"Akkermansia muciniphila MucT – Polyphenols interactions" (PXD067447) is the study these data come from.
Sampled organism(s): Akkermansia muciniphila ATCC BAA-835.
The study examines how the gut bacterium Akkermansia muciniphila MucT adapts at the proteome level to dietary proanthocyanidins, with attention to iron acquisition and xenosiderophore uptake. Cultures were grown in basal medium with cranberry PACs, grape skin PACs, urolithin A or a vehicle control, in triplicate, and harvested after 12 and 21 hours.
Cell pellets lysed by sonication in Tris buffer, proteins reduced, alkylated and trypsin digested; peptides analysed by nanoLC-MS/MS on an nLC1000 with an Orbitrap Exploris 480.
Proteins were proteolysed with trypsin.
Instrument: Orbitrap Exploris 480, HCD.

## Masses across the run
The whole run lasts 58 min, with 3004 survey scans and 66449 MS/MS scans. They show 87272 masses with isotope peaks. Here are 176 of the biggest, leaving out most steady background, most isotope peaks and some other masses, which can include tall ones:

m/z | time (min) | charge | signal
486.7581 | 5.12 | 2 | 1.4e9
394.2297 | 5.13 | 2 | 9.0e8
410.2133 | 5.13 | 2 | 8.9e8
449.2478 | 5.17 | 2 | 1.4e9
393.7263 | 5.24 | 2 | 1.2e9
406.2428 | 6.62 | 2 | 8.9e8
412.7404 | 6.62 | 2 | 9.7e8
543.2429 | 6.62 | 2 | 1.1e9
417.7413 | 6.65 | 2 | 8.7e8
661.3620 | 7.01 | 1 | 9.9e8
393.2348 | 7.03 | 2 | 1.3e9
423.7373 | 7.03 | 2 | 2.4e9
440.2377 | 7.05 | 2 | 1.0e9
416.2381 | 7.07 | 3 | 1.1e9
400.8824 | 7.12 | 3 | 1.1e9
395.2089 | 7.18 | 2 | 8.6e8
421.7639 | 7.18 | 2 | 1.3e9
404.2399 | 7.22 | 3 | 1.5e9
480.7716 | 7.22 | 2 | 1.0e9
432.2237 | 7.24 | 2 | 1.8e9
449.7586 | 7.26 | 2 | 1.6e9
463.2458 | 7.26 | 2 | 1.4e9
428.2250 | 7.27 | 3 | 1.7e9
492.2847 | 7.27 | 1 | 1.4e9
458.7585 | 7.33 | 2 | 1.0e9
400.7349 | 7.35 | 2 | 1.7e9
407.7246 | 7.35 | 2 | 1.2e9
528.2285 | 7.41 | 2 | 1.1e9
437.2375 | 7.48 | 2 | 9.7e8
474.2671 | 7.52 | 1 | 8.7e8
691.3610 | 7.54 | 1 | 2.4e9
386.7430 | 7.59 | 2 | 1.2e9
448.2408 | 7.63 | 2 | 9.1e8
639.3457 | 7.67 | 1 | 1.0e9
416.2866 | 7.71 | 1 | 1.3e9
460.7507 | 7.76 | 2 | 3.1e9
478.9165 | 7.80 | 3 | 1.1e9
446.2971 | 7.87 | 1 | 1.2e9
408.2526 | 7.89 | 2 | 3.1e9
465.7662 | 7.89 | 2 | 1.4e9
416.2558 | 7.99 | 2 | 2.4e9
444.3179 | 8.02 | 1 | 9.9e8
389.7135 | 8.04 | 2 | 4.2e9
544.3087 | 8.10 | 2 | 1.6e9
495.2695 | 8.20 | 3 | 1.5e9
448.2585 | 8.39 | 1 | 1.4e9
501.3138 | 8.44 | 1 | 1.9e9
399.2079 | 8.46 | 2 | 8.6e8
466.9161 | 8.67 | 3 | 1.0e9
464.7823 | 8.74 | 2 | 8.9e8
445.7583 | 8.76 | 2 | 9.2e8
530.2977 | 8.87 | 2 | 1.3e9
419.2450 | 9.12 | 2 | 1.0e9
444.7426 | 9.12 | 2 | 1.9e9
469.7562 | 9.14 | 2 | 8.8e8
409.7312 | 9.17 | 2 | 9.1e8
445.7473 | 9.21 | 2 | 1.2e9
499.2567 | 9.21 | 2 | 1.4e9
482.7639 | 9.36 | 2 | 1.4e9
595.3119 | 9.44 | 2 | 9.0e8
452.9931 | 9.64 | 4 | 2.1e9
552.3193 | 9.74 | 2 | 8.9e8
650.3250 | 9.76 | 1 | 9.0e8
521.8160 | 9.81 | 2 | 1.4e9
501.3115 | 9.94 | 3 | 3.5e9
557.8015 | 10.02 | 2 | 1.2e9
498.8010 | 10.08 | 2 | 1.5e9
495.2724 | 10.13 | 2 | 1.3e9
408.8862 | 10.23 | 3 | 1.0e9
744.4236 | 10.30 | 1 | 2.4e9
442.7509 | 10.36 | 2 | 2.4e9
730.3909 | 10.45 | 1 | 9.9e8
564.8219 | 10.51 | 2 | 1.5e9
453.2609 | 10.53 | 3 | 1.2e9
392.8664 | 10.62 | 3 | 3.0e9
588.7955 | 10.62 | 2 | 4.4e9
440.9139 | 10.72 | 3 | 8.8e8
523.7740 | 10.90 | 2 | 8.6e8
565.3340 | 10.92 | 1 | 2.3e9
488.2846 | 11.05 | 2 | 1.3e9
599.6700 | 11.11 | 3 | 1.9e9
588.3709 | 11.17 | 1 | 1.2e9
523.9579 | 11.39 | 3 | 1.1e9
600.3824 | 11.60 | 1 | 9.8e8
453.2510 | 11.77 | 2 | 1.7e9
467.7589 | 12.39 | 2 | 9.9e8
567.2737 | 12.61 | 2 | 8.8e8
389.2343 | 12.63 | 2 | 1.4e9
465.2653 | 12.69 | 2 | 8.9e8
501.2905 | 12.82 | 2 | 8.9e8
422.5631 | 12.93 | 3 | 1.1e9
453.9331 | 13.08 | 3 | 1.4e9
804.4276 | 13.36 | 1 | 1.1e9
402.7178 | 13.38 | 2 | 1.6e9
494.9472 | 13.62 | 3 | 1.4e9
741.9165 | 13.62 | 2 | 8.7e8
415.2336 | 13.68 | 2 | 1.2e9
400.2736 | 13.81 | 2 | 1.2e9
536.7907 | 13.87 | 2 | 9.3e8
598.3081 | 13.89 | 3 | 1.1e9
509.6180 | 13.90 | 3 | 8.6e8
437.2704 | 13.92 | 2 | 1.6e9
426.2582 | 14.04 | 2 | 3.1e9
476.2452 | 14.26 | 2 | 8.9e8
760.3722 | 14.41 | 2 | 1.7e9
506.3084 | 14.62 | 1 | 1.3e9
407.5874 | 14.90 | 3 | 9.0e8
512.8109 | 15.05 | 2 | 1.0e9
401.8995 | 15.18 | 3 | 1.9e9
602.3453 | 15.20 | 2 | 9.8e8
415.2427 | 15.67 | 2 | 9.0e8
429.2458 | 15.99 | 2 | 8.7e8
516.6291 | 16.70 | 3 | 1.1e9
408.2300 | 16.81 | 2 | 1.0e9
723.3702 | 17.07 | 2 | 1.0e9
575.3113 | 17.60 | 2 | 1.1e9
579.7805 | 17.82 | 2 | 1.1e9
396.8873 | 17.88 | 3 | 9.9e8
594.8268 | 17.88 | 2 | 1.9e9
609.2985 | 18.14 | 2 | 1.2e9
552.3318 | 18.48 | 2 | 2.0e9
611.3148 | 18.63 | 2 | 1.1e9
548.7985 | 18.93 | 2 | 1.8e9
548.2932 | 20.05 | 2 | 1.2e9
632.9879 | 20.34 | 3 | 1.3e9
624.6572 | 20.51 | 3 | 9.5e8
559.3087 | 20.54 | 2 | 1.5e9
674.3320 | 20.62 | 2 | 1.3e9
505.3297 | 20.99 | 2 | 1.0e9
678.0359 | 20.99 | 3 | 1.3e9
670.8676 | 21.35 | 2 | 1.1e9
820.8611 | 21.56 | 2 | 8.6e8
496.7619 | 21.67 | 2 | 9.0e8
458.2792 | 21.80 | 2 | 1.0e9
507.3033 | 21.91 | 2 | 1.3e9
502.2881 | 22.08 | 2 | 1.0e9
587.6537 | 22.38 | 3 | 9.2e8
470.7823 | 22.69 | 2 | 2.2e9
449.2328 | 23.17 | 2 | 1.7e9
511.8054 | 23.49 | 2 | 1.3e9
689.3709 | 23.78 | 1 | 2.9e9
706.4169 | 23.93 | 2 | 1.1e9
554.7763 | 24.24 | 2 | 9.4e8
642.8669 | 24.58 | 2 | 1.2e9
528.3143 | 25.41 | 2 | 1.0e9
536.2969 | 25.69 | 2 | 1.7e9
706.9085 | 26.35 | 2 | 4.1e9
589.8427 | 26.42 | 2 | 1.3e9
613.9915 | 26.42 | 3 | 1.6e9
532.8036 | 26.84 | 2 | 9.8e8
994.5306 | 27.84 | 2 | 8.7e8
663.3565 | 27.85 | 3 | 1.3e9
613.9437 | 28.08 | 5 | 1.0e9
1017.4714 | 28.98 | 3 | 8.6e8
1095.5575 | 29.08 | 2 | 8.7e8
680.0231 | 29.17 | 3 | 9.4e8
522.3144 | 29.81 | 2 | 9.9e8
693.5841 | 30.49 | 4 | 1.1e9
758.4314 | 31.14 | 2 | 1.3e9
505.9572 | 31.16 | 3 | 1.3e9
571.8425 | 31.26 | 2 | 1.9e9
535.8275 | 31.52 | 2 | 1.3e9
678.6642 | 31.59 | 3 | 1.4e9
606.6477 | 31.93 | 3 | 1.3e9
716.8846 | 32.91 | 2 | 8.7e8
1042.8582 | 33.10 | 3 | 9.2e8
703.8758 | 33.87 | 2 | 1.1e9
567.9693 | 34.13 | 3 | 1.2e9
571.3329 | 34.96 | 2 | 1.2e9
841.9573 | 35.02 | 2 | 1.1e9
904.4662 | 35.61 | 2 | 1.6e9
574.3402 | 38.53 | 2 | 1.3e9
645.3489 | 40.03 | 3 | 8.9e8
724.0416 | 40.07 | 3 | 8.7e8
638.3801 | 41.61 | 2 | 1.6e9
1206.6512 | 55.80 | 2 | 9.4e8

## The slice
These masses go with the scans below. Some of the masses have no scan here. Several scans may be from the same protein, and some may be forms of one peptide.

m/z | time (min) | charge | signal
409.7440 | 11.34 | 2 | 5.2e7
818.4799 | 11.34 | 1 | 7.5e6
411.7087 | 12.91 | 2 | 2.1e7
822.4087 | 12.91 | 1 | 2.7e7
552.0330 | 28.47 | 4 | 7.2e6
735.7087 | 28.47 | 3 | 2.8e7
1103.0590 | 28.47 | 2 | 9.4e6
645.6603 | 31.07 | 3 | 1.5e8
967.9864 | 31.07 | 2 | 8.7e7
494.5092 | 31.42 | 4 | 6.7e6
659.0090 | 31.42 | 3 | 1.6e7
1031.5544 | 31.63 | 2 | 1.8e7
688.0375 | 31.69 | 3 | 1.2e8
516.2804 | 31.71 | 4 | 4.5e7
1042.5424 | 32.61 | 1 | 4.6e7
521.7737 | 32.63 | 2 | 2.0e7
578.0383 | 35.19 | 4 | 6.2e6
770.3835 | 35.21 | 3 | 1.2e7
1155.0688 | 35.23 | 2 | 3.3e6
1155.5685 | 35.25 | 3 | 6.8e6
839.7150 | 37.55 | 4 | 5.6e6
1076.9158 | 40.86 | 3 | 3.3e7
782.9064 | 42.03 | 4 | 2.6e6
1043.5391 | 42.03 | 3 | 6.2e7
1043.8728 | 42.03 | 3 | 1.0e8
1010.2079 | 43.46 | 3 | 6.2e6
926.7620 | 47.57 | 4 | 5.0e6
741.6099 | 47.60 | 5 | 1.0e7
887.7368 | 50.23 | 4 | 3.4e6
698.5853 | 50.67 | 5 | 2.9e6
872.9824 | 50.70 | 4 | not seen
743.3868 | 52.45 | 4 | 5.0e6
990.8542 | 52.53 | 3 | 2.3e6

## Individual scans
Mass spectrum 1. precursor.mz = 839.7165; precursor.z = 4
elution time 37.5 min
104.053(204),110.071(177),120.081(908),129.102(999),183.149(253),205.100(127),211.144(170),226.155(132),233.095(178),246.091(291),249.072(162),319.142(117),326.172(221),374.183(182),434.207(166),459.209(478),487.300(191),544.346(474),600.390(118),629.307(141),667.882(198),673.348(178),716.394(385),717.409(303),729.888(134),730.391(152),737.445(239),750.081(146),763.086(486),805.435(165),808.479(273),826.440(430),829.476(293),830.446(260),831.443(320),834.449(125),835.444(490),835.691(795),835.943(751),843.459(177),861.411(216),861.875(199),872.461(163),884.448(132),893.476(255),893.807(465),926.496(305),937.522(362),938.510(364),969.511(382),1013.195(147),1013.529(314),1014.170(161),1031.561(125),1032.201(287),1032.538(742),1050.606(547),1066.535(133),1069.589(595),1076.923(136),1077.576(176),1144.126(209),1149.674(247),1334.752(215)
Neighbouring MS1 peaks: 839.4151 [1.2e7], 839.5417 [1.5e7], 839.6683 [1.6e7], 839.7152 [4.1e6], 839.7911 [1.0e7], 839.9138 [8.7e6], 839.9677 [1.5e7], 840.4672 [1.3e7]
Fragment annotation: 544.35: y5, 716.39: y7, 829.48: y8, 1031.56: y18 2+, 1144.13: y20 2+, 763.09: y20 3+, 834.45: y22 3+, 1069.59: b10, 805.44: b21 3+, 129.10: y1-H2O, 120.08: imm(F)
Peptide candidates:
1) KTGNILVEVDPKYFRPAEVEQLLGDPTKAK (confidence 0.60)
Source protein: GDP-mannose 4,6-dehydratase (gmd, B2URI9), if the peptide is right
Likely also present: MNVGQVLEAHLGIAAR (2+), giving 246.09: b2, 487.30: y5, 629.31: b6, 737.45: y7, 808.48: y8, 937.52: y9, 1050.61: y10, 1149.67: y11, 1334.75: y13

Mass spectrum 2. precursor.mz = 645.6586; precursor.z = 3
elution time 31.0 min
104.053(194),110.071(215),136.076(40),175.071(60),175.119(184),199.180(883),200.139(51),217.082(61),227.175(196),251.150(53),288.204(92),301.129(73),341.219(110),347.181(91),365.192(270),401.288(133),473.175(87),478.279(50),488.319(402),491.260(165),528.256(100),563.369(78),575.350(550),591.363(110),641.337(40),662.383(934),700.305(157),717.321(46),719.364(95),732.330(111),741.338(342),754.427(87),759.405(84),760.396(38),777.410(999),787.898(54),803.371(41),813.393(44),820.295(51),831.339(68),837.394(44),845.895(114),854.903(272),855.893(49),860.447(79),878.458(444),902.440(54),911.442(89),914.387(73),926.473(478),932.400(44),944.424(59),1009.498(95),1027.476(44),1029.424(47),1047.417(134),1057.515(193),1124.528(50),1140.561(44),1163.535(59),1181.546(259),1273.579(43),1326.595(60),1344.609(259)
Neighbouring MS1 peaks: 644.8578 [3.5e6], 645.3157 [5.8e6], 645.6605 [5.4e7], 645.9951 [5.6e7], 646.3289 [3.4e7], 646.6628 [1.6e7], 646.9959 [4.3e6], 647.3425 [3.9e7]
Fragment annotation: 175.12: y1, 288.20: y2, 401.29: y3, 488.32: y4, 575.35: y5, 662.38: y6, 777.41: y7, 878.46: y8, 1009.50: y9, 1124.53: y10, 1181.55: y11, 1344.61: y12, 741.34: y13 2+, 854.90: y15 2+, 911.44: y16 2+, 227.18: b2, 341.22: b3, 591.36: b5, 754.43: b6, 926.47: b8, 1057.52: b9, 1273.58: b11, 759.41: y7-H2O, 860.45: y8-H2O, 1163.54: y11-H2O, 1326.60: y12-H2O, 732.33: y13-H2O 2+, 845.90: y15-H2O 2+, 902.44: y16-H2O 2+, 1140.56: b10-H2O, 199.18: a2, 563.37: a5, 175.07: SS internal, 217.08: TD internal, 251.15: LH internal, 301.13: HY internal, 365.19: NLH internal, 473.18: HYGD internal, 478.28: INLH internal, 528.26: NLHY internal, 104.05: imm(M), 110.07: imm(H), 136.08: imm(Y)
Peptide candidates:
1) LINLHYGDMTDSSSLIR (confidence 0.99)
Source protein: GDP-mannose 4,6-dehydratase (gmd, B2URI9)

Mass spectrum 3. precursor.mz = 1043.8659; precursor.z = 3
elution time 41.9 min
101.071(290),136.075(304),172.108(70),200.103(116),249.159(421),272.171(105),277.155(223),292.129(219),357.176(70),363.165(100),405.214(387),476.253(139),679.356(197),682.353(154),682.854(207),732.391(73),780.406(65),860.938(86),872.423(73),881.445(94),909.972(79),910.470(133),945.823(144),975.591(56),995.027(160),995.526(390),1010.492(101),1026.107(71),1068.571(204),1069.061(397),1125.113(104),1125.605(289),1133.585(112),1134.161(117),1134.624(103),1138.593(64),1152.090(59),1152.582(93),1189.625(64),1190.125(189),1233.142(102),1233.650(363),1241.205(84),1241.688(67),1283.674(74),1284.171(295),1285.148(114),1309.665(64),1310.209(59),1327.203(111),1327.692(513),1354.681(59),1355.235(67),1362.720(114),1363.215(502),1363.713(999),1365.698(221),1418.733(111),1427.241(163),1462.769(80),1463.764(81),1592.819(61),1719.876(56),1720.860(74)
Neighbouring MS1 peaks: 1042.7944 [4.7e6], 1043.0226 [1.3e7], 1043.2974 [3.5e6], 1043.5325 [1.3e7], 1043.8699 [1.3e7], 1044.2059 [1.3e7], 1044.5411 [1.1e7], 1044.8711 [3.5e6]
Fragment annotation: 272.17: y2, 679.36: y5, 780.41: y6, 881.45: y7, 1010.49: y8, 1138.59: y9, 1363.71: y11, 682.35: y11 2+, 1462.77: y12, 1720.86: y14, 860.94: y14 2+, 910.47: y15 2+, 995.53: y17 2+, 1069.06: y18 2+, 1125.61: y19 2+, 1190.13: y20 2+, 1233.65: y21 2+, 1284.17: y22 2+, 1327.69: y23 2+, 1363.22: y24 2+, 1427.24: y25 2+, 277.16: b2, 405.21: b3, 476.25: b4, 1354.68: y24-NH3 2+, 1418.73: y25-NH3 2+, 249.16: a2, 172.11: QA-CO internal, 200.10: QA internal, 292.13: YQ internal, 363.17: YQA internal, 101.07: imm(Q), 136.08: imm(Y), 682.85: y11 2+ isotope, 1463.76: y12 isotope
Peptide candidates:
1) IYQASTSELFGLVQ(deam)EVPQKETTPFYPR (confidence 0.55)
2) IYQASTSELFGLVQEVPQ(deam)KETTPFYPR (confidence 0.05)
Source protein: GDP-mannose 4,6-dehydratase (gmd, B2URI9), if the peptide is right

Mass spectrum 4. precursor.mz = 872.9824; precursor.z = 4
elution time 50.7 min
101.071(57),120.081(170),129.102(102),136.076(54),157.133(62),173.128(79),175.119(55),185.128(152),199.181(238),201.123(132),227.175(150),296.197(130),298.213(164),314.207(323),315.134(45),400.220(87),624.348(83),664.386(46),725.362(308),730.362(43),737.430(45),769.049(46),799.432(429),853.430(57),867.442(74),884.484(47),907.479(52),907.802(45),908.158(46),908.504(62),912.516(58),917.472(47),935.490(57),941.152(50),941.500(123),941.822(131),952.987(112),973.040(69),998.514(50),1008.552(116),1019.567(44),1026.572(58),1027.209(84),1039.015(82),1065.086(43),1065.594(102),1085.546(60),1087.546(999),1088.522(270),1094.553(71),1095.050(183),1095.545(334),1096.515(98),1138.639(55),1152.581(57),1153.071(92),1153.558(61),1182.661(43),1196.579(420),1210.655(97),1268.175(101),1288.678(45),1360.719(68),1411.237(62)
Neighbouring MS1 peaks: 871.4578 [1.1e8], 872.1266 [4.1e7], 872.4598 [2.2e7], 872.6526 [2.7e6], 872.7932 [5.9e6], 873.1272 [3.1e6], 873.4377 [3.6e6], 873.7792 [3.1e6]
Fragment annotation: 175.12: y1, 664.39: y11 2+, 908.50: y15 2+, 973.04: y16 2+, 1008.55: y17 2+, 1065.09: y18 2+, 1138.64: y19 2+, 1210.66: y21 2+, 1268.18: y22 2+, 907.48: y24 3+, 1411.24: y25 2+, 941.15: y25 3+, 185.13: b2, 298.21: b3, 1360.72: b14, 157.13: a2, 101.07: imm(Q), 120.08: imm(F), 136.08: imm(Y), 1065.59: y18 2+ isotope
Peptide candidates:
1) IALISGITGQDGSFLAEFLIDKGYEVHGILRR (confidence 0.90)
Source protein: GDP-mannose 4,6-dehydratase (gmd, B2URI9)

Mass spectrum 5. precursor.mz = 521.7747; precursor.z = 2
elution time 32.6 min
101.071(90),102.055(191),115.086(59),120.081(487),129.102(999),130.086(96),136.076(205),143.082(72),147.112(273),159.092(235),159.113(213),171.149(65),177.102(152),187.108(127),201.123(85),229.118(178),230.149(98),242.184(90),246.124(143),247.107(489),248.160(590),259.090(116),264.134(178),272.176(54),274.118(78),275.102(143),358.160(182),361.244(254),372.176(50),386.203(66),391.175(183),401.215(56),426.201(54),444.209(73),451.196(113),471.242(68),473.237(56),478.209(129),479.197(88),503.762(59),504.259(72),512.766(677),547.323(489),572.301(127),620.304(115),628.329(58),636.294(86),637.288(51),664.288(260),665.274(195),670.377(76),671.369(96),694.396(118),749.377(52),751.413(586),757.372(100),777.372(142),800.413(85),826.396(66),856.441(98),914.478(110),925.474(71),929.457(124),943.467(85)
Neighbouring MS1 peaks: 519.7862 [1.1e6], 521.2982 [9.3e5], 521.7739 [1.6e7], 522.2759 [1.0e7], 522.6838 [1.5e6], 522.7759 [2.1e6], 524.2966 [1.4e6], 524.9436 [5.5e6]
Fragment annotation: 147.11: y1, 248.16: y2, 361.24: y3, 547.32: y4, 694.40: y5, 751.41: y6, 914.48: y7, 129.10: y1-H2O, 130.09: y1-NH3, 230.15: y2-H2O, 274.12: b2-H2O, 275.10: b2-NH3, 478.21: b4-H2O, 479.20: b4-NH3, 664.29: b5-H2O, 665.27: b5-NH3, 777.37: b6-H2O, 101.07: a1, 264.13: a2, 512.77: p-H2O 2+, 391.18: GFW internal, 401.22: WIT internal, 504.26: GFWI internal, 120.08: imm(F), 136.08: imm(Y), 159.09: imm(W)
Peptide candidates:
1) QYGFWITK (confidence 0.99)
Source protein: GDP-mannose 4,6-dehydratase (gmd, B2URI9)

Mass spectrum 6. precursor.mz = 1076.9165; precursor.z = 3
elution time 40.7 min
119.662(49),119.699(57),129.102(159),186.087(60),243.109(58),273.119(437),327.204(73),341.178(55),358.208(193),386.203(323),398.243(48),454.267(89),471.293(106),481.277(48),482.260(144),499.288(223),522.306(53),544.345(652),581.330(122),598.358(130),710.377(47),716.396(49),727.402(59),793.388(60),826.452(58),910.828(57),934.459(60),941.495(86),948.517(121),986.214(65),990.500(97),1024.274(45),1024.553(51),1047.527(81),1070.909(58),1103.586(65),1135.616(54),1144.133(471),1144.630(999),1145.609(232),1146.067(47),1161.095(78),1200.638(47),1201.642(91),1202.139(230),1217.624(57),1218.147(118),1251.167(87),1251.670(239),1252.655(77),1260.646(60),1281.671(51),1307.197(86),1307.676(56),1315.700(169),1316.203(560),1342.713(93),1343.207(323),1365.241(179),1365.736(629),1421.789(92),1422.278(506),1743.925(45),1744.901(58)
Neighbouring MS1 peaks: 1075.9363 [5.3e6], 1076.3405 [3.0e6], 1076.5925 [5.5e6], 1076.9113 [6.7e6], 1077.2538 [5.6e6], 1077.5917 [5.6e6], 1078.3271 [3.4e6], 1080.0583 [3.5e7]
Fragment annotation: 544.35: y5, 716.40: y7, 1200.64: y11, 1144.63: y20 2+, 1202.14: y21 2+, 1251.67: y22 2+, 1316.20: y23 2+, 1365.74: y24 2+, 1422.28: y25 2+, 986.21: y26 3+, 273.12: b3, 386.20: b4, 499.29: b5, 598.36: b6, 727.40: b7, 826.45: b8, 941.50: b9, 1343.21: b24 2+, 129.10: y1-H2O, 1135.62: y20-H2O 2+, 1307.20: y23-H2O 2+, 1307.68: y23-NH3 2+, 481.28: b5-H2O, 482.26: b5-NH3, 581.33: b6-NH3, 710.38: b7-NH3, 358.21: a4, 471.29: a5, 1070.91: p-H2O 3+, 327.20: PTK internal, 398.24: GNIL internal
Peptide candidates:
1) TGNILVEVDPKYFRPAEVEQ(deam)LLGDPTKAK (confidence 0.55)
2) TGNILVEVDPKYFRPAEVEQLLGDPTKAK via the M+1 peak (confidence 0.25)
Source protein: GDP-mannose 4,6-dehydratase (gmd, B2URI9), if the peptide is right

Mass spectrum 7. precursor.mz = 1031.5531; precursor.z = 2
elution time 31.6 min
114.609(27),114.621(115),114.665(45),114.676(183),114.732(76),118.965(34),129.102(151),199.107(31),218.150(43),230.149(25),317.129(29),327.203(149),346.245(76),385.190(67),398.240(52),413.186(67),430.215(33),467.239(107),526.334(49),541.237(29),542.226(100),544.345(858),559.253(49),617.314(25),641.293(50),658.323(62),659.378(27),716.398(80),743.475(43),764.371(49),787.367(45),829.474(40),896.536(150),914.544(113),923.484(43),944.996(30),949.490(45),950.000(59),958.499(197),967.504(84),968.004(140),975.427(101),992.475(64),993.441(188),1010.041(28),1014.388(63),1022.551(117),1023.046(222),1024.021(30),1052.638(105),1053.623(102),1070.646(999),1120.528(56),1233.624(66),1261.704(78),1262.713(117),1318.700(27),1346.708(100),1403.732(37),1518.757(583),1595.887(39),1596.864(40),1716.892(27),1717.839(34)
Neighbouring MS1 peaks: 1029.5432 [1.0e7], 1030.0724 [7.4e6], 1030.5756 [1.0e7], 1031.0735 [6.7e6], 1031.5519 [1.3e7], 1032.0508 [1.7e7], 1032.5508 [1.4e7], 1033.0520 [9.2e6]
Fragment annotation: 218.15: y2, 346.25: y3, 544.35: y5, 659.38: y6, 716.40: y7, 829.47: y8, 467.24: b3, 764.37: b6, 992.48: b8, 1120.53: b9, 1233.62: b10, 617.31: b10 2+, 1346.71: b11, 1403.73: b12, 1518.76: b13, 958.50: b17 2+, 129.10: y1-H2O, 526.33: y5-H2O, 949.49: b17-H2O 2+, 1022.55: p-H2O 2+, 1023.05: p-NH3 2+, 199.11: PT internal, 230.15: TK internal, 327.20: PTK internal, 398.24: PTKA internal, 950.00: b17-H2O 2+ isotope
Peptide candidates:
1) YFRPAEVEQLLGDPTKAK (confidence 0.99)
Source protein: GDP-mannose 4,6-dehydratase (gmd, B2URI9)

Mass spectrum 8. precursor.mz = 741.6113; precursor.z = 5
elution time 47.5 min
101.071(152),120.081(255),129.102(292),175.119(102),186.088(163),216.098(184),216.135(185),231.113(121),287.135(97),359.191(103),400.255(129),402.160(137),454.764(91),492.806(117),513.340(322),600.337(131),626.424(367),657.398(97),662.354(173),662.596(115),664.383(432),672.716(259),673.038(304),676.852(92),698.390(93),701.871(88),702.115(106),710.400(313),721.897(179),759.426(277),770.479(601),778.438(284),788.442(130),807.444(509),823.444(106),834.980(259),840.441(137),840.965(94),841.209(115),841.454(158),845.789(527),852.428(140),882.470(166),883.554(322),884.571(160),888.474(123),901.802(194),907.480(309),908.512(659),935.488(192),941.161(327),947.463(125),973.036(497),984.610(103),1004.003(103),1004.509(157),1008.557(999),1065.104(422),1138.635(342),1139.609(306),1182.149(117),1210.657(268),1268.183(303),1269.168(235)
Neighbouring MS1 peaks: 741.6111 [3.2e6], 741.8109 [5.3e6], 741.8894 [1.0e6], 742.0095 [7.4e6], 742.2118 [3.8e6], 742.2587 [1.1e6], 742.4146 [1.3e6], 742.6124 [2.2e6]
Relative to scan 4, the neutral mass is about 215.12 Da heavier. Shared peaks include that scan's y16 2+, y17 2+, y18 2+, y19 2+, y21 2+, y22 2+, y24 3+ and y25 3+. Shifted by that mass: that scan's b2 to 400.26 (b4 here), b3 to 513.34 (b5 here).
Fragment annotation: 175.12: y1, 600.34: y10 2+, 664.38: y11 2+, 721.90: y12 2+, 778.44: y13 2+, 834.98: y14 2+, 908.51: y15 2+, 973.04: y16 2+, 1008.56: y17 2+, 1065.10: y18 2+, 710.40: y18 3+, 1138.64: y19 2+, 759.43: y19 3+, 1182.15: y20 2+, 788.44: y20 3+, 1210.66: y21 2+, 807.44: y21 3+, 1268.18: y22 2+, 845.79: y22 3+, 888.47: y23 3+, 907.48: y24 3+, 941.16: y25 3+, 216.14: b2, 400.26: b4, 513.34: b5, 626.42: b6, 770.48: b8, 883.55: b9, 984.61: b10, 492.81: b10 2+, 186.09: GQ internal, 287.14: TGQ internal, 359.19: SGIT internal, 402.16: TGQD internal, 101.07: imm(Q), 120.08: imm(F)
Peptide candidates:
1) SKIALISGITGQDGSFLAEFLIDKGYEVHGILRR (confidence 0.99)
Source protein: GDP-mannose 4,6-dehydratase (gmd, B2URI9)

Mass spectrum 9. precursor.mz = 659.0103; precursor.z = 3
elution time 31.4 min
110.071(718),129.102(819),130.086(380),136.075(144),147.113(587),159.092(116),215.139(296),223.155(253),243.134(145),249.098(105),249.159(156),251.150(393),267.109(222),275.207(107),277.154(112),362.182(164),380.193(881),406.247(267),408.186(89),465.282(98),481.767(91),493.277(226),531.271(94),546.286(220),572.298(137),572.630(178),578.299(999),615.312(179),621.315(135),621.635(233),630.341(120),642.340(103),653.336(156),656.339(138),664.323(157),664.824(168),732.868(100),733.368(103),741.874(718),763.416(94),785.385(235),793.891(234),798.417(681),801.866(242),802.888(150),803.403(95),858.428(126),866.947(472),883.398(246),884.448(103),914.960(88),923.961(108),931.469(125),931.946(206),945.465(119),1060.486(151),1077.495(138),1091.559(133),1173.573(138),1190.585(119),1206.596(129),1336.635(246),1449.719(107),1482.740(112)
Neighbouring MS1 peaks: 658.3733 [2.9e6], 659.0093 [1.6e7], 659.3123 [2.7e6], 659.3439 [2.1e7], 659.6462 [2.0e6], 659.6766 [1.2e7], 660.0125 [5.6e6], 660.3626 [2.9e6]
Fragment annotation: 147.11: y1, 275.21: y2, 406.25: y3, 481.77: y7 2+, 1091.56: y8, 546.29: y8 2+, 1206.60: y9, 1482.74: y11, 741.87: y11 2+, 798.42: y12 2+, 866.95: y13 2+, 578.30: y13 3+, 931.47: y14 2+, 621.32: y14 3+, 243.13: b2, 380.19: b3, 493.28: b4, 656.34: b5, 884.45: b7, 785.39: b12 2+, 914.96: b14 2+, 129.10: y1-H2O, 130.09: y1-NH3, 732.87: y11-H2O 2+, 733.37: y11-NH3 2+, 858.43: y13-NH3 2+, 362.18: b3-H2O, 215.14: a2, 465.28: a4, 653.34: p-NH3 3+, 223.16: HL-CO internal, 249.10: EH-H2O internal, 249.16: LY-CO internal, 251.15: HL internal, 267.11: EH internal, 277.15: LY internal, 531.27: RDMK internal, 110.07: imm(H), 136.08: imm(Y), 159.09: imm(W)
Peptide candidates:
1) IEHLYLDEWVRDMKK (confidence 0.99)
Source protein: GDP-mannose 4,6-dehydratase (gmd, B2URI9)

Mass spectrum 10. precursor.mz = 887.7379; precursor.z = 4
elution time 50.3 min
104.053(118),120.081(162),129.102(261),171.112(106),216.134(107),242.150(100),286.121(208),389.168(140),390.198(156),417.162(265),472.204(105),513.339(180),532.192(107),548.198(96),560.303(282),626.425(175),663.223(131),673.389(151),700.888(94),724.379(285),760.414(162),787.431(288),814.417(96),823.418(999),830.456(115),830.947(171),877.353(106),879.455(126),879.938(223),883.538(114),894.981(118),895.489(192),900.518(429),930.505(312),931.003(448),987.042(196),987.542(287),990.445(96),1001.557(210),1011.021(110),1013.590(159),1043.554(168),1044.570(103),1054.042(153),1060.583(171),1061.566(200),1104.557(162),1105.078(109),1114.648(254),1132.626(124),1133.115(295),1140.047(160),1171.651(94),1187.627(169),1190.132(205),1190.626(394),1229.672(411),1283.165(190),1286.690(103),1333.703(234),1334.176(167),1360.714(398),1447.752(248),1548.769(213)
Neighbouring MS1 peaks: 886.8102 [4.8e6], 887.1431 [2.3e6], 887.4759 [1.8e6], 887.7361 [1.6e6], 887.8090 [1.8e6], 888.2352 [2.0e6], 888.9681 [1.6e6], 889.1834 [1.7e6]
Compared with scan 8, the neutral mass is about 156.10 Da lighter. Shared peaks include that scan's b2, b5 and b6. Moved by the same mass, divided by the ion's charge: that scan's y15 2+ to 830.46 (y14 2+ here), y16 2+ to 894.98 (y15 2+ here), y17 2+ to 930.51 (y16 2+ here), y18 2+ to 987.04 (y17 2+ here), y19 2+ to 1060.58 (y18 2+ here).
Fragment annotation: 1043.55: y9, 1171.65: y10, 1286.69: y11, 830.46: y14 2+, 894.98: y15 2+, 930.51: y16 2+, 987.04: y17 2+, 1060.58: y18 2+, 1132.63: y20 2+, 1190.13: y21 2+, 216.13: b2, 513.34: b5, 626.43: b6, 120.08: imm(F), 895.49: y15 2+ isotope, 931.00: y16 2+ isotope, 987.54: y17 2+ isotope, 1190.63: y21 2+ isotope
Peptide candidates:
1) SKIALISGITGQDGSFLAEFLIDKGYEVHGILR (confidence 0.90)
Source protein: GDP-mannose 4,6-dehydratase (gmd, B2URI9)

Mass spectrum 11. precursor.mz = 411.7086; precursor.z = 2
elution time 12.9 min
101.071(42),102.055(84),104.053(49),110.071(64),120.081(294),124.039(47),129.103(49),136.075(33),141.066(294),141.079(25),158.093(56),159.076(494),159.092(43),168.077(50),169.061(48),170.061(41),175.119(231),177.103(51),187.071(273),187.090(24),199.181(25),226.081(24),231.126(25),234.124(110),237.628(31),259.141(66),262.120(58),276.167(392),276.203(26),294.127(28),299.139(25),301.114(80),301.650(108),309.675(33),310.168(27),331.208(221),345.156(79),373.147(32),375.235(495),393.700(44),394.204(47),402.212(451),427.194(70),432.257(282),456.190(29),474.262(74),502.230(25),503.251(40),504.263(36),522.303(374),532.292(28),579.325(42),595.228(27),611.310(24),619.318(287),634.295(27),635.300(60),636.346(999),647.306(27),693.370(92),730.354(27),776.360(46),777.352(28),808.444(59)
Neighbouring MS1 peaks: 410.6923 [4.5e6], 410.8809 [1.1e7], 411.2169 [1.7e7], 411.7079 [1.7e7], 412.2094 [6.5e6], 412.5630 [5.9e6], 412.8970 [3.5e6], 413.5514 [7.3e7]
Fragment annotation: 175.12: y1, 276.17: y2, 375.24: y3, 522.30: y4, 636.35: y5, 187.07: b2, 301.11: b3, 158.09: y1-NH3, 259.14: y2-NH3, 619.32: y5-NH3, 309.68: y5-H2O 2+, 169.06: b2-H2O, 159.08: a2, 234.12: NF-CO internal, 262.12: NF internal, 102.06: imm(E), 120.08: imm(F)
Peptide candidates:
1) GENFVTR (confidence 0.99)
Source protein: GDP-mannose 4,6-dehydratase (gmd, B2URI9)
Likely also present: QGGFTGVR (2+), giving 331.21: y3, 432.26: y4, 579.33: y5, 693.37: y7

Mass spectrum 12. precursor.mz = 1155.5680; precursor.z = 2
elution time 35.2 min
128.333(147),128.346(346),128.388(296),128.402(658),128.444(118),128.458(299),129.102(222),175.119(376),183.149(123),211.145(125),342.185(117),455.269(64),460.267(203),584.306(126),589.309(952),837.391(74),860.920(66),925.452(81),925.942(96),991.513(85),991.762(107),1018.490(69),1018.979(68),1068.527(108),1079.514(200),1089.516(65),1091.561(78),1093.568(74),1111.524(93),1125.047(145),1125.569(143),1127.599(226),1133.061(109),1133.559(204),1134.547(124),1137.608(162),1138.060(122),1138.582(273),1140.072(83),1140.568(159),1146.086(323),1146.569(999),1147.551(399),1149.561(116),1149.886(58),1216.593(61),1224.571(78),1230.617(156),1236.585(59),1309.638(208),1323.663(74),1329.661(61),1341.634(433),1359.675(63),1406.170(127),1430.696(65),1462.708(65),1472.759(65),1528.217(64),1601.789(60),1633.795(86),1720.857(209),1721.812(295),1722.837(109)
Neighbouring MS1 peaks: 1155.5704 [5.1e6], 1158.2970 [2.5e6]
Fragment annotation: 175.12: y1, 460.27: y3, 589.31: y4, 1093.57: y8, 1230.62: y9, 1359.68: y10, 1472.76: y11, 837.39: b8, 1079.51: b10, 1216.59: b11, 1329.66: b12, 1720.86: b15, 860.92: b15 2+, 925.45: b16 2+, 1018.49: b17 2+, 1341.63: y10-H2O, 1146.09: p-H2O 2+, 1146.57: p-NH3 2+
Peptide candidates:
1) SSSFNTGRIEHLYLDEWVR via the M+1 peak (confidence 0.99)
Source protein: GDP-mannose 4,6-dehydratase (gmd, B2URI9)

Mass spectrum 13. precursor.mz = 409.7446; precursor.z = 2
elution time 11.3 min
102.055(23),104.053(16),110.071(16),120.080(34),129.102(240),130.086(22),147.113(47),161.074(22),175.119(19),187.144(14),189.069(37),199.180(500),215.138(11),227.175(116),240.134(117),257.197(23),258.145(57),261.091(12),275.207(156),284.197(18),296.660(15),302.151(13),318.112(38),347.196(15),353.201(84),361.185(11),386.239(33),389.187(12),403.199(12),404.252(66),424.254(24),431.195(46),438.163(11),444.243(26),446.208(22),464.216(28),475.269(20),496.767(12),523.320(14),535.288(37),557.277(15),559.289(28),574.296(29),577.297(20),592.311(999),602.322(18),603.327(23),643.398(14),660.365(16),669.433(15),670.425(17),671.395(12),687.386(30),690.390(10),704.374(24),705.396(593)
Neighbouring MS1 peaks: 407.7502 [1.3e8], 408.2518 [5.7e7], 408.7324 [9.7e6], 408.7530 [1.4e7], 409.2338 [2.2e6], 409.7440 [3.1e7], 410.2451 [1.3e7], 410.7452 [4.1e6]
Fragment annotation: 147.11: y1, 275.21: y2, 404.25: y3, 535.29: y4, 592.31: y5, 296.66: y5 2+, 705.40: y6, 353.20: y6 2+, 227.18: b2, 284.20: b3, 129.10: y1-H2O, 130.09: y1-NH3, 257.20: y2-H2O, 386.24: y3-H2O, 574.30: y5-H2O, 687.39: y6-H2O, 199.18: a2, 161.07: GM-CO internal, 189.07: GM internal, 240.13: EK-H2O internal, 258.15: EK internal, 261.09: ME internal, 302.15: LGM internal, 318.11: GME internal, 389.19: MEK internal, 431.20: LGME internal, 446.21: GMEK internal, 102.06: imm(E), 104.05: imm(M)
Peptide candidates:
1) ILGMEKK (confidence 0.99)
Source protein: GDP-mannose 4,6-dehydratase (gmd, B2URI9)

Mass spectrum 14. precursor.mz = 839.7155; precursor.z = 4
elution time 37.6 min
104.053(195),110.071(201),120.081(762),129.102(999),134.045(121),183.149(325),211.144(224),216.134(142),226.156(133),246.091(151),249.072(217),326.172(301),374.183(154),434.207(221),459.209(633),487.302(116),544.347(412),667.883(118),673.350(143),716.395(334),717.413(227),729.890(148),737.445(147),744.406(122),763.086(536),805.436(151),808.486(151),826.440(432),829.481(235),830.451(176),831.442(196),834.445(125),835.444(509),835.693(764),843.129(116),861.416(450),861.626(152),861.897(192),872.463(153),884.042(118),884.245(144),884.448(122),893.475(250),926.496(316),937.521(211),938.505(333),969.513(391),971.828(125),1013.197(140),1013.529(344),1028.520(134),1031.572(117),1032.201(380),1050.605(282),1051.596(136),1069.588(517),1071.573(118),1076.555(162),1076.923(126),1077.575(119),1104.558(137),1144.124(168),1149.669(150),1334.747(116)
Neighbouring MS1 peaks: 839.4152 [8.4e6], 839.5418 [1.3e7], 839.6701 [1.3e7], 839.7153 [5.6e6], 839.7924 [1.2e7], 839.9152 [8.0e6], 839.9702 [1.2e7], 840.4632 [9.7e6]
Compared with scan 7, this peptide measures about 1293.74 Da heavier. Recurring here: that scan's y5, y7 and y8.
Fragment annotation: 544.35: y5, 716.40: y7, 829.48: y8, 1031.57: y18 2+, 1144.12: y20 2+, 763.09: y20 3+, 834.45: y22 3+, 1069.59: b10, 805.44: b21 3+, 843.13: b22 3+, 129.10: y1-H2O, 937.52: b9-NH3, 1051.60: b10-H2O, 872.46: b15-NH3 2+, 835.44: p-NH3 4+, 120.08: imm(F), 835.69: p-NH3 4+ isotope
Peptide candidates:
1) KTGNILVEVDPKYFRPAEVEQLLGDPTKAK (confidence 0.60)
Source protein: GDP-mannose 4,6-dehydratase (gmd, B2URI9), if the peptide is right
Likely also present: MNVGQVLEAHLGIAAR (2+), giving 246.09: b2, 487.30: y5, 737.45: y7, 808.49: y8, 1050.61: y10, 1149.67: y11

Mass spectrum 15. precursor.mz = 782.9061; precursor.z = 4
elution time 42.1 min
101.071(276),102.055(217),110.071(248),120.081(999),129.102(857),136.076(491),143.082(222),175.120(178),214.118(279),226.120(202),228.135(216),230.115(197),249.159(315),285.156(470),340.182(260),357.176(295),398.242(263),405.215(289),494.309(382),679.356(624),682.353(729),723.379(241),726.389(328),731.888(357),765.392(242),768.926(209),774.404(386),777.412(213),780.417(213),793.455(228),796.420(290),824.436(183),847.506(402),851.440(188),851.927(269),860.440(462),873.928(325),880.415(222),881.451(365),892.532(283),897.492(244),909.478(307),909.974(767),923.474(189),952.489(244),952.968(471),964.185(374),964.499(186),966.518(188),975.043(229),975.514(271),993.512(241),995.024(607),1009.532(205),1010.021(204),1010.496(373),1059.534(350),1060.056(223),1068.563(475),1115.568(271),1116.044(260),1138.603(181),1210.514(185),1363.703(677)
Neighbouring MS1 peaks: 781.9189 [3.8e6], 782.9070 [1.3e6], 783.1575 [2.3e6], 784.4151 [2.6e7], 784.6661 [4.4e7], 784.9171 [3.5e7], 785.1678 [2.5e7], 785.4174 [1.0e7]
Fragment annotation: 175.12: y1, 679.36: y5, 340.18: y5 2+, 881.45: y7, 1010.50: y8, 1138.60: y9, 1363.70: y11, 682.35: y11 2+, 731.89: y12 2+, 796.42: y13 2+, 860.44: y14 2+, 909.97: y15 2+, 966.52: y16 2+, 995.02: y17 2+, 1068.56: y18 2+, 405.22: b3, 880.42: b8, 1060.06: b19 2+, 723.38: y12-NH3 2+, 851.44: y14-H2O 2+, 851.93: y14-NH3 2+, 1115.57: b20-H2O 2+, 249.16: a2, 226.12: PQ internal, 228.14: VQ internal, 357.18: VQE internal, 398.24: GLVQ internal, 101.07: imm(Q), 102.06: imm(E), 120.08: imm(F), 136.08: imm(Y)
Peptide candidates:
1) IYQASTSELFGLVQEVPQKETTPFYPR (confidence 0.99)
Source protein: GDP-mannose 4,6-dehydratase (gmd, B2URI9)

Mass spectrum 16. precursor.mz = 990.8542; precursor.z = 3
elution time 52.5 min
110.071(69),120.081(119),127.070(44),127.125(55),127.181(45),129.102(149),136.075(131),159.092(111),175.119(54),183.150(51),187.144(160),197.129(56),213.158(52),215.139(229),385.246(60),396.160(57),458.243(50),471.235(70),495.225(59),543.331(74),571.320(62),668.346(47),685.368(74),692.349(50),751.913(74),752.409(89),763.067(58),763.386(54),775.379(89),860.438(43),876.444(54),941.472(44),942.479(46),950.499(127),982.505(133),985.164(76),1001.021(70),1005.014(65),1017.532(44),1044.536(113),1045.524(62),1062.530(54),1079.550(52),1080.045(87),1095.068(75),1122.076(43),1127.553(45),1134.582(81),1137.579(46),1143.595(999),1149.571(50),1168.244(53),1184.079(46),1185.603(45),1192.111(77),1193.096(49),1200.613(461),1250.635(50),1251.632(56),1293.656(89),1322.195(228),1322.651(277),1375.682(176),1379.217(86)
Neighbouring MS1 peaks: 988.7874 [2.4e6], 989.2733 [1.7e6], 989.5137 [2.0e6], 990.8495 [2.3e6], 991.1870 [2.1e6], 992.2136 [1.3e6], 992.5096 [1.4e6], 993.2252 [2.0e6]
Fragment annotation: 950.50: y15 2+, 1001.02: y16 2+, 1044.54: y17 2+, 1095.07: y18 2+, 1143.60: y19 2+, 1200.61: y20 2+, 1293.66: y21 2+, 215.14: b2, 385.25: b4, 571.32: b5, 685.37: b6, 129.10: y1-H2O, 1192.11: y20-NH3 2+, 197.13: b2-H2O, 668.35: b6-NH3, 1134.58: b20-NH3 2+, 187.14: a2, 543.33: a5, 985.16: p-NH3 3+, 471.24: LGWN internal, 110.07: imm(H), 120.08: imm(F), 159.09: imm(W)
Peptide candidates:
1) TLLGWNPTSTPFEELVRIMVRHDMK (confidence 0.90)
Source protein: GDP-mannose 4,6-dehydratase (gmd, B2URI9)

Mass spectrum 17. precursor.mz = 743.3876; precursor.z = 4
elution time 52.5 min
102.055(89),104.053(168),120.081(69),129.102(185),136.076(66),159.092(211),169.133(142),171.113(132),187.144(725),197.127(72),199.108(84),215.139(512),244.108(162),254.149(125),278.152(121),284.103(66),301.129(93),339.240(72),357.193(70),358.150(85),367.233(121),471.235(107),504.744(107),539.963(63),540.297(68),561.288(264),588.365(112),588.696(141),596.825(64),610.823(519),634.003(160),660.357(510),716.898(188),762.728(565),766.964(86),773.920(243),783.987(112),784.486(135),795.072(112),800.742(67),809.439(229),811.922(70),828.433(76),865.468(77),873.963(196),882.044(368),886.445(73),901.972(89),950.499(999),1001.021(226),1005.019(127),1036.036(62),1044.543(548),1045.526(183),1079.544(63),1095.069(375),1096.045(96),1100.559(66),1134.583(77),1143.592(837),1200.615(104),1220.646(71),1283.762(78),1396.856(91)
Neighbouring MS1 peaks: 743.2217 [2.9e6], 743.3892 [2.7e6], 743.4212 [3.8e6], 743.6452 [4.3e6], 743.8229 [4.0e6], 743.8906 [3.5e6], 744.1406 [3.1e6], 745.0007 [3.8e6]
The same neutral mass as scan 16, at another charge and at about the same time. Shared peaks include scan 16's b2, y15 2+, y16 2+, y17 2+, y18 2+, y19 2+ and y20 2+.
Fragment annotation: 278.15: y2, 828.43: y13 2+, 901.97: y14 2+, 950.50: y15 2+, 634.00: y15 3+, 1001.02: y16 2+, 1044.54: y17 2+, 1095.07: y18 2+, 1143.59: y19 2+, 762.73: y19 3+, 1200.62: y20 2+, 800.74: y20 3+, 215.14: b2, 129.10: y1-H2O, 1036.04: y17-NH3 2+, 197.13: b2-H2O, 367.23: b4-H2O, 865.47: b8-H2O, 1134.58: b20-NH3 2+, 187.14: a2, 171.11: LG internal, 199.11: PT internal, 244.11: GW internal, 301.13: WN internal, 357.19: LGW internal, 358.15: GWN internal, 471.24: LGWN internal, 102.06: imm(E), 104.05: imm(M), 120.08: imm(F), 159.09: imm(W)
Peptide candidates:
1) TLLGWNPTSTPFEELVRIMVRHDMK (confidence 0.90)
Source protein: GDP-mannose 4,6-dehydratase (gmd, B2URI9)

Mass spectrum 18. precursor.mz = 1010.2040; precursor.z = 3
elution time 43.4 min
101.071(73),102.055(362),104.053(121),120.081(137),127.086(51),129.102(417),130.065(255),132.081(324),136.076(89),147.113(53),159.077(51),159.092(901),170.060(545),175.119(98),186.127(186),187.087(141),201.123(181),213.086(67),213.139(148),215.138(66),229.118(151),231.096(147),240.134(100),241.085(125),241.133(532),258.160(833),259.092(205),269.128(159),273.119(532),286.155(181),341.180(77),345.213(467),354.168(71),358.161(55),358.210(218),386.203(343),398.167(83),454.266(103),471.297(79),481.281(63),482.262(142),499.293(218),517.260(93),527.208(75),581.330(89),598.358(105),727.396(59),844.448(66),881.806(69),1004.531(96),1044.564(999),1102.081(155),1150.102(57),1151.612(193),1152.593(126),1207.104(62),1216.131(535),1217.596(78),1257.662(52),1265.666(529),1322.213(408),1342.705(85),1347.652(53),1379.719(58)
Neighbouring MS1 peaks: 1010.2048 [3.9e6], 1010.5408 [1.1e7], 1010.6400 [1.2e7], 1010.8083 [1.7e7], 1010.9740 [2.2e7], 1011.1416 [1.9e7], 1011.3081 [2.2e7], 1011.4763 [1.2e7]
Fragment annotation: 147.11: y1, 345.21: y3, 517.26: y5, 1044.56: y18 2+, 1102.08: y19 2+, 1151.61: y20 2+, 1216.13: y21 2+, 1265.67: y22 2+, 1322.21: y23 2+, 159.08: b2, 273.12: b3, 386.20: b4, 499.29: b5, 598.36: b6, 727.40: b7, 1342.71: b24 2+, 129.10: y1-H2O, 1379.72: y13-NH3, 481.28: b5-H2O, 482.26: b5-NH3, 581.33: b6-NH3, 358.21: a4, 471.30: a5, 1004.53: p-NH3 3+, 201.12: VE-CO internal, 213.09: DP internal, 229.12: VE internal, 341.18: DPK internal, 358.16: EVE internal, 101.07: imm(Q), 102.06: imm(E), 120.08: imm(F), 136.08: imm(Y)
Peptide candidates:
1) TGNILVEVDPKYFRPAEVEQLLGDPTK (confidence 0.90)
Source protein: GDP-mannose 4,6-dehydratase (gmd, B2URI9)

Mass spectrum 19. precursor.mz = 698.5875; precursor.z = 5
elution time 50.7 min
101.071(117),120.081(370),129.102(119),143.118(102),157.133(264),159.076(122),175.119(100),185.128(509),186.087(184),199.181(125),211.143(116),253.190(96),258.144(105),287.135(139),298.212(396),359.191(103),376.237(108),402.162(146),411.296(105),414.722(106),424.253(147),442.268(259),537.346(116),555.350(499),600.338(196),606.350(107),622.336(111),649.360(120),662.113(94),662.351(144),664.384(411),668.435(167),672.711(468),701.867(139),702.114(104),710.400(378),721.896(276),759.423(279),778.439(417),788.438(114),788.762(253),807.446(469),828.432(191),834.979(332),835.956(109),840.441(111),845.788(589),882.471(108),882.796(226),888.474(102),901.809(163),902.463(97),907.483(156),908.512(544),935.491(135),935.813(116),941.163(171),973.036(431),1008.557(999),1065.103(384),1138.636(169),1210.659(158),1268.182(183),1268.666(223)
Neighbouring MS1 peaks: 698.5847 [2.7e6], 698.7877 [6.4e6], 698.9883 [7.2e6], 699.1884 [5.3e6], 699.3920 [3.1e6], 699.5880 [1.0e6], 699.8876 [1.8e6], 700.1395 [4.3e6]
The same neutral mass as scan 4, in a different charge state and at about the same time. Recurring here: scan 4's y16 2+, y17 2+, y18 2+, y19 2+, y21 2+, y22 2+, y24 3+ and y25 3+.
Fragment annotation: 175.12: y1, 376.24: y6 2+, 600.34: y10 2+, 664.38: y11 2+, 721.90: y12 2+, 778.44: y13 2+, 834.98: y14 2+, 908.51: y15 2+, 973.04: y16 2+, 1008.56: y17 2+, 672.71: y17 3+, 1065.10: y18 2+, 710.40: y18 3+, 1138.64: y19 2+, 759.42: y19 3+, 788.44: y20 3+, 1210.66: y21 2+, 807.45: y21 3+, 1268.18: y22 2+, 845.79: y22 3+, 888.47: y23 3+, 907.48: y24 3+, 941.16: y25 3+, 185.13: b2, 298.21: b3, 411.30: b4, 555.35: b6, 668.44: b7, 537.35: b6-H2O, 157.13: a2, 159.08: TG internal, 186.09: GQ internal, 258.14: ISG internal, 287.14: TGQ internal, 359.19: SGIT internal, 402.16: TGQD internal, 101.07: imm(Q), 120.08: imm(F)
Peptide candidates:
1) IALISGITGQDGSFLAEFLIDKGYEVHGILRR (confidence 0.99)
Source protein: GDP-mannose 4,6-dehydratase (gmd, B2URI9)

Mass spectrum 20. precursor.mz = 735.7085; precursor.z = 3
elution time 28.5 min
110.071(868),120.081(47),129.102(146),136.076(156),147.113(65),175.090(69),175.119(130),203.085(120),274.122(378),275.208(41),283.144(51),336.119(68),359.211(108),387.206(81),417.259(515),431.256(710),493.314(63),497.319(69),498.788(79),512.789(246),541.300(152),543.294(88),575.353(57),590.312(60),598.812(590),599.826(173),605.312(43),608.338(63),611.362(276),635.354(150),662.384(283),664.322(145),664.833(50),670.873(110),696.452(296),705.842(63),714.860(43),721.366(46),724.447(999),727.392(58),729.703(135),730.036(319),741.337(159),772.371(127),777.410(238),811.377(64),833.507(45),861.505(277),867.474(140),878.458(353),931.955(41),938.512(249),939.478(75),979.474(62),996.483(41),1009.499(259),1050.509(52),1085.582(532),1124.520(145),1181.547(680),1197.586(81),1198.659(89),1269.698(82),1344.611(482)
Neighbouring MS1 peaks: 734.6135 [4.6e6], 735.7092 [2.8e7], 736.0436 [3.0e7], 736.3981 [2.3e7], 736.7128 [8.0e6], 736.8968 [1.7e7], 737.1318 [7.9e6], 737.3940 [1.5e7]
Against scan 2, this peptide measures about 270.15 Da heavier. Recurring here: scan 2's y6, y7, y8, y9, y10, y11, y12 and y13 2+. Shifted by that mass: that scan's b2 to 497.32 (b4 here), b3 to 611.36 (b5 here), b5 to 861.51 (b7 here).
Fragment annotation: 175.12: y1, 575.35: y5, 662.38: y6, 777.41: y7, 878.46: y8, 1009.50: y9, 1124.52: y10, 1181.55: y11, 1344.61: y12, 741.34: y13 2+, 497.32: b4, 611.36: b5, 724.45: b6, 861.51: b7, 431.26: b7 2+, 512.79: b8 2+, 541.30: b9 2+, 598.81: b10 2+, 714.86: b12 2+, 772.37: b13 2+, 696.45: a6, 833.51: a7, 729.70: p-H2O 3+, 730.04: p-NH3 3+, 336.12: YGD internal, 110.07: imm(H), 136.08: imm(Y)
Peptide candidates:
1) NRLINLHYGDMTDSSSLIR (confidence 0.99)
Source protein: GDP-mannose 4,6-dehydratase (gmd, B2URI9)
Likely also present: MAAIFAMKDAFKK (2+), giving 147.11: y1, 203.09: b2, 274.12: b3, 275.21: y2, 387.21: b4, 493.31: y4, 605.31: b6, 608.34: y5, 867.47: y7, 938.51: y8, 979.47: b9, 1050.51: b10, 1085.58: y9, 1197.59: b11, 1198.66: y10, 1269.70: y11

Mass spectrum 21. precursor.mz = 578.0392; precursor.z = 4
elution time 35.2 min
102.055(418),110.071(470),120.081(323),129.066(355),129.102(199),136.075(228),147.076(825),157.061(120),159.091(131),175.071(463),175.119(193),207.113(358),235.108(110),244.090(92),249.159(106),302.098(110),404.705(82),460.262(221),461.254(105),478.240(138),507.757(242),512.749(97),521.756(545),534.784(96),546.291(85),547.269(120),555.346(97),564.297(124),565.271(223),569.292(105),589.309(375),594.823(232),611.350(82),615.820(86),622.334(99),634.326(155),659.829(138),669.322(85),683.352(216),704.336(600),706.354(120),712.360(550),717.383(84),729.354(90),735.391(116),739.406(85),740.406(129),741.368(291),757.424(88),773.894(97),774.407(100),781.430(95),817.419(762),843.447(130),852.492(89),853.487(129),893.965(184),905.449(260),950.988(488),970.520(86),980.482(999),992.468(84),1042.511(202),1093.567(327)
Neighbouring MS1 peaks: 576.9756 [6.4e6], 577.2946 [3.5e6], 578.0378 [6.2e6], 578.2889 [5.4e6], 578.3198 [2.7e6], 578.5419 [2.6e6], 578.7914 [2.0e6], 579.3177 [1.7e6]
Fragment annotation: 175.12: y1, 460.26: y3, 589.31: y4, 704.34: y5, 817.42: y6, 980.48: y7, 1093.57: y8, 615.82: y9 2+, 843.45: y13 2+, 893.97: y14 2+, 950.99: y15 2+, 634.33: y15 3+, 683.35: y16 3+, 712.36: y17 3+, 741.37: y18 3+, 175.07: b2, 157.06: b2-H2O, 244.09: b3-H2O, 147.08: a2, 207.11: SF-CO internal, 235.11: SF internal, 102.06: imm(E), 110.07: imm(H), 120.08: imm(F), 136.08: imm(Y), 159.09: imm(W)
Peptide candidates:
1) SSSFNTGRIEHLYLDEWVR (confidence 0.99)
Source protein: GDP-mannose 4,6-dehydratase (gmd, B2URI9)

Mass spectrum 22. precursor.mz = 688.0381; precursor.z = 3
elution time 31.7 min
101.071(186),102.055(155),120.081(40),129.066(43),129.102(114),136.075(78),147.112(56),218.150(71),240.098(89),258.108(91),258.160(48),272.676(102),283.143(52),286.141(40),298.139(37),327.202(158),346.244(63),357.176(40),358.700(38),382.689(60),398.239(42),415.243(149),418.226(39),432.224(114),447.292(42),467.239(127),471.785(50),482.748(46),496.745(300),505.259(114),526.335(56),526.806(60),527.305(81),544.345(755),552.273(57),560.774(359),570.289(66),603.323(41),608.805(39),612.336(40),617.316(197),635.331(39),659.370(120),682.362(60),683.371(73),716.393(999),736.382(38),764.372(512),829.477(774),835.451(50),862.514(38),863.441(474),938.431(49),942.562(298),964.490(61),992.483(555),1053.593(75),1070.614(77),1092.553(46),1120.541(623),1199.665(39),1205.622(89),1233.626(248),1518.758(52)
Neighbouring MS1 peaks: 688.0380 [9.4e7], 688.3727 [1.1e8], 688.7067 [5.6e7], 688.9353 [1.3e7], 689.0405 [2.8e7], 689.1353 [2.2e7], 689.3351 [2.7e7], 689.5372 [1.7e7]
The same neutral mass as scan 7, at another charge and at about the same time. Recurring here: scan 7's b10 2+, b13, y2, y3, y5, y6, y7 and y8.
Fragment annotation: 147.11: y1, 218.15: y2, 346.24: y3, 447.29: y4, 544.35: y5, 272.68: y5 2+, 659.37: y6, 716.39: y7, 358.70: y7 2+, 829.48: y8, 415.24: y8 2+, 942.56: y9, 471.79: y9 2+, 1070.61: y10, 1199.67: y11, 467.24: b3, 635.33: b5, 764.37: b6, 382.69: b6 2+, 863.44: b7, 432.22: b7 2+, 992.48: b8, 496.75: b8 2+, 1120.54: b9, 560.77: b9 2+, 1233.63: b10, 617.32: b10 2+, 1518.76: b13, 129.10: y1-H2O, 526.34: y5-H2O, 1053.59: y10-NH3, 526.81: y10-H2O 2+, 527.31: y10-NH3 2+, 608.81: b10-NH3 2+, 283.14: a2, 736.38: a6, 835.45: a7, 964.49: a8, 1092.55: a9, 682.36: p-NH3 3+, 240.10: EQ-H2O internal, 258.11: EQ internal, 286.14: LGD internal, 298.14: PAE internal, 327.20: PTK internal, 357.18: VEQ internal, 398.24: PTKA internal, 101.07: imm(Q), 102.06: imm(E), 120.08: imm(F), 136.08: imm(Y)
Peptide candidates:
1) YFRPAEVEQLLGDPTKAK (confidence 0.99)
Source protein: GDP-mannose 4,6-dehydratase (gmd, B2URI9)

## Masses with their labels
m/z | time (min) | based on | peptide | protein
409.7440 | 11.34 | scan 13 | ILGMEKK | gmd
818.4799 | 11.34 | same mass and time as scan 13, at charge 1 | ILGMEKK | gmd
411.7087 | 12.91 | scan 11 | GENFVTR | gmd
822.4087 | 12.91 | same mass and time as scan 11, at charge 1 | GENFVTR | gmd
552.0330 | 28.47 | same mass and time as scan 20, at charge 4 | NRLINLHYGDMTDSSSLIR | gmd
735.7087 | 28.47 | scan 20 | NRLINLHYGDMTDSSSLIR | gmd
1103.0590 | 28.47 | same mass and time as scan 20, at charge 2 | NRLINLHYGDMTDSSSLIR | gmd
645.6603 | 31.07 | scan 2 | LINLHYGDMTDSSSLIR | gmd
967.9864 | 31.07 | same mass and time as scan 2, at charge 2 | LINLHYGDMTDSSSLIR | gmd
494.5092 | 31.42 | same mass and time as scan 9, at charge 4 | IEHLYLDEWVRDMKK | gmd
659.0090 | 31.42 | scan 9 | IEHLYLDEWVRDMKK | gmd
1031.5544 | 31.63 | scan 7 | YFRPAEVEQLLGDPTKAK | gmd
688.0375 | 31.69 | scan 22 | YFRPAEVEQLLGDPTKAK | gmd
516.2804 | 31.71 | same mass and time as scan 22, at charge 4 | YFRPAEVEQLLGDPTKAK | gmd
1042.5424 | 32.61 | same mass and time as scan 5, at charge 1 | QYGFWITK | gmd
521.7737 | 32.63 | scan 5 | QYGFWITK | gmd
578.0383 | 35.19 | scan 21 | SSSFNTGRIEHLYLDEWVR | gmd
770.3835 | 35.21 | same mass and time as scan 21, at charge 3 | SSSFNTGRIEHLYLDEWVR | gmd
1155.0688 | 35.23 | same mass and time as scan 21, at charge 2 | SSSFNTGRIEHLYLDEWVR | gmd
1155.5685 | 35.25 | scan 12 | SSSFNTGRIEHLYLDEWVR via the M+1 peak | gmd
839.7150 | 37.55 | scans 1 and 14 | KTGNILVEVDPKYFRPAEVEQLLGDPTKAK (uncertain) | gmd, if the peptide is right
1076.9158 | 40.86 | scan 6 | TGNILVEVDPKYFRPAEVEQ(deam)LLGDPTKAK (uncertain) | gmd, if the peptide is right
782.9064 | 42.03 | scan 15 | IYQASTSELFGLVQEVPQKETTPFYPR | gmd
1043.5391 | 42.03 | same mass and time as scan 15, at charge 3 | IYQASTSELFGLVQEVPQKETTPFYPR | gmd
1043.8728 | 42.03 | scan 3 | IYQASTSELFGLVQ(deam)EVPQKETTPFYPR (uncertain) | gmd, if the peptide is right
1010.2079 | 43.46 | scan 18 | TGNILVEVDPKYFRPAEVEQLLGDPTK | gmd
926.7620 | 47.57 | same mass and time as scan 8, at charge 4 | SKIALISGITGQDGSFLAEFLIDKGYEVHGILRR | gmd
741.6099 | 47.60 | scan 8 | SKIALISGITGQDGSFLAEFLIDKGYEVHGILRR | gmd
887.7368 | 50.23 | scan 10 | SKIALISGITGQDGSFLAEFLIDKGYEVHGILR | gmd
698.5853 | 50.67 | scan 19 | IALISGITGQDGSFLAEFLIDKGYEVHGILRR | gmd
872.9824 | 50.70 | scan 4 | IALISGITGQDGSFLAEFLIDKGYEVHGILRR | gmd
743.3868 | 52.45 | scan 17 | TLLGWNPTSTPFEELVRIMVRHDMK | gmd
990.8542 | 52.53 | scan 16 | TLLGWNPTSTPFEELVRIMVRHDMK | gmd

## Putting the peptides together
- Scans 2, 4, 5, 7, 8, 9, 10, 11, 12, 13, 15, 16, 17, 18, 19, 20, 21 and 22: 14 peptides of GDP-mannose 4,6-dehydratase (gmd, B2URI9). These scans cover residues 2-77, 123-129, 132-158, 166-173, 197-203 and 294-347 of its 355 residues. Scans 1, 3, 6 and 14 may belong here too.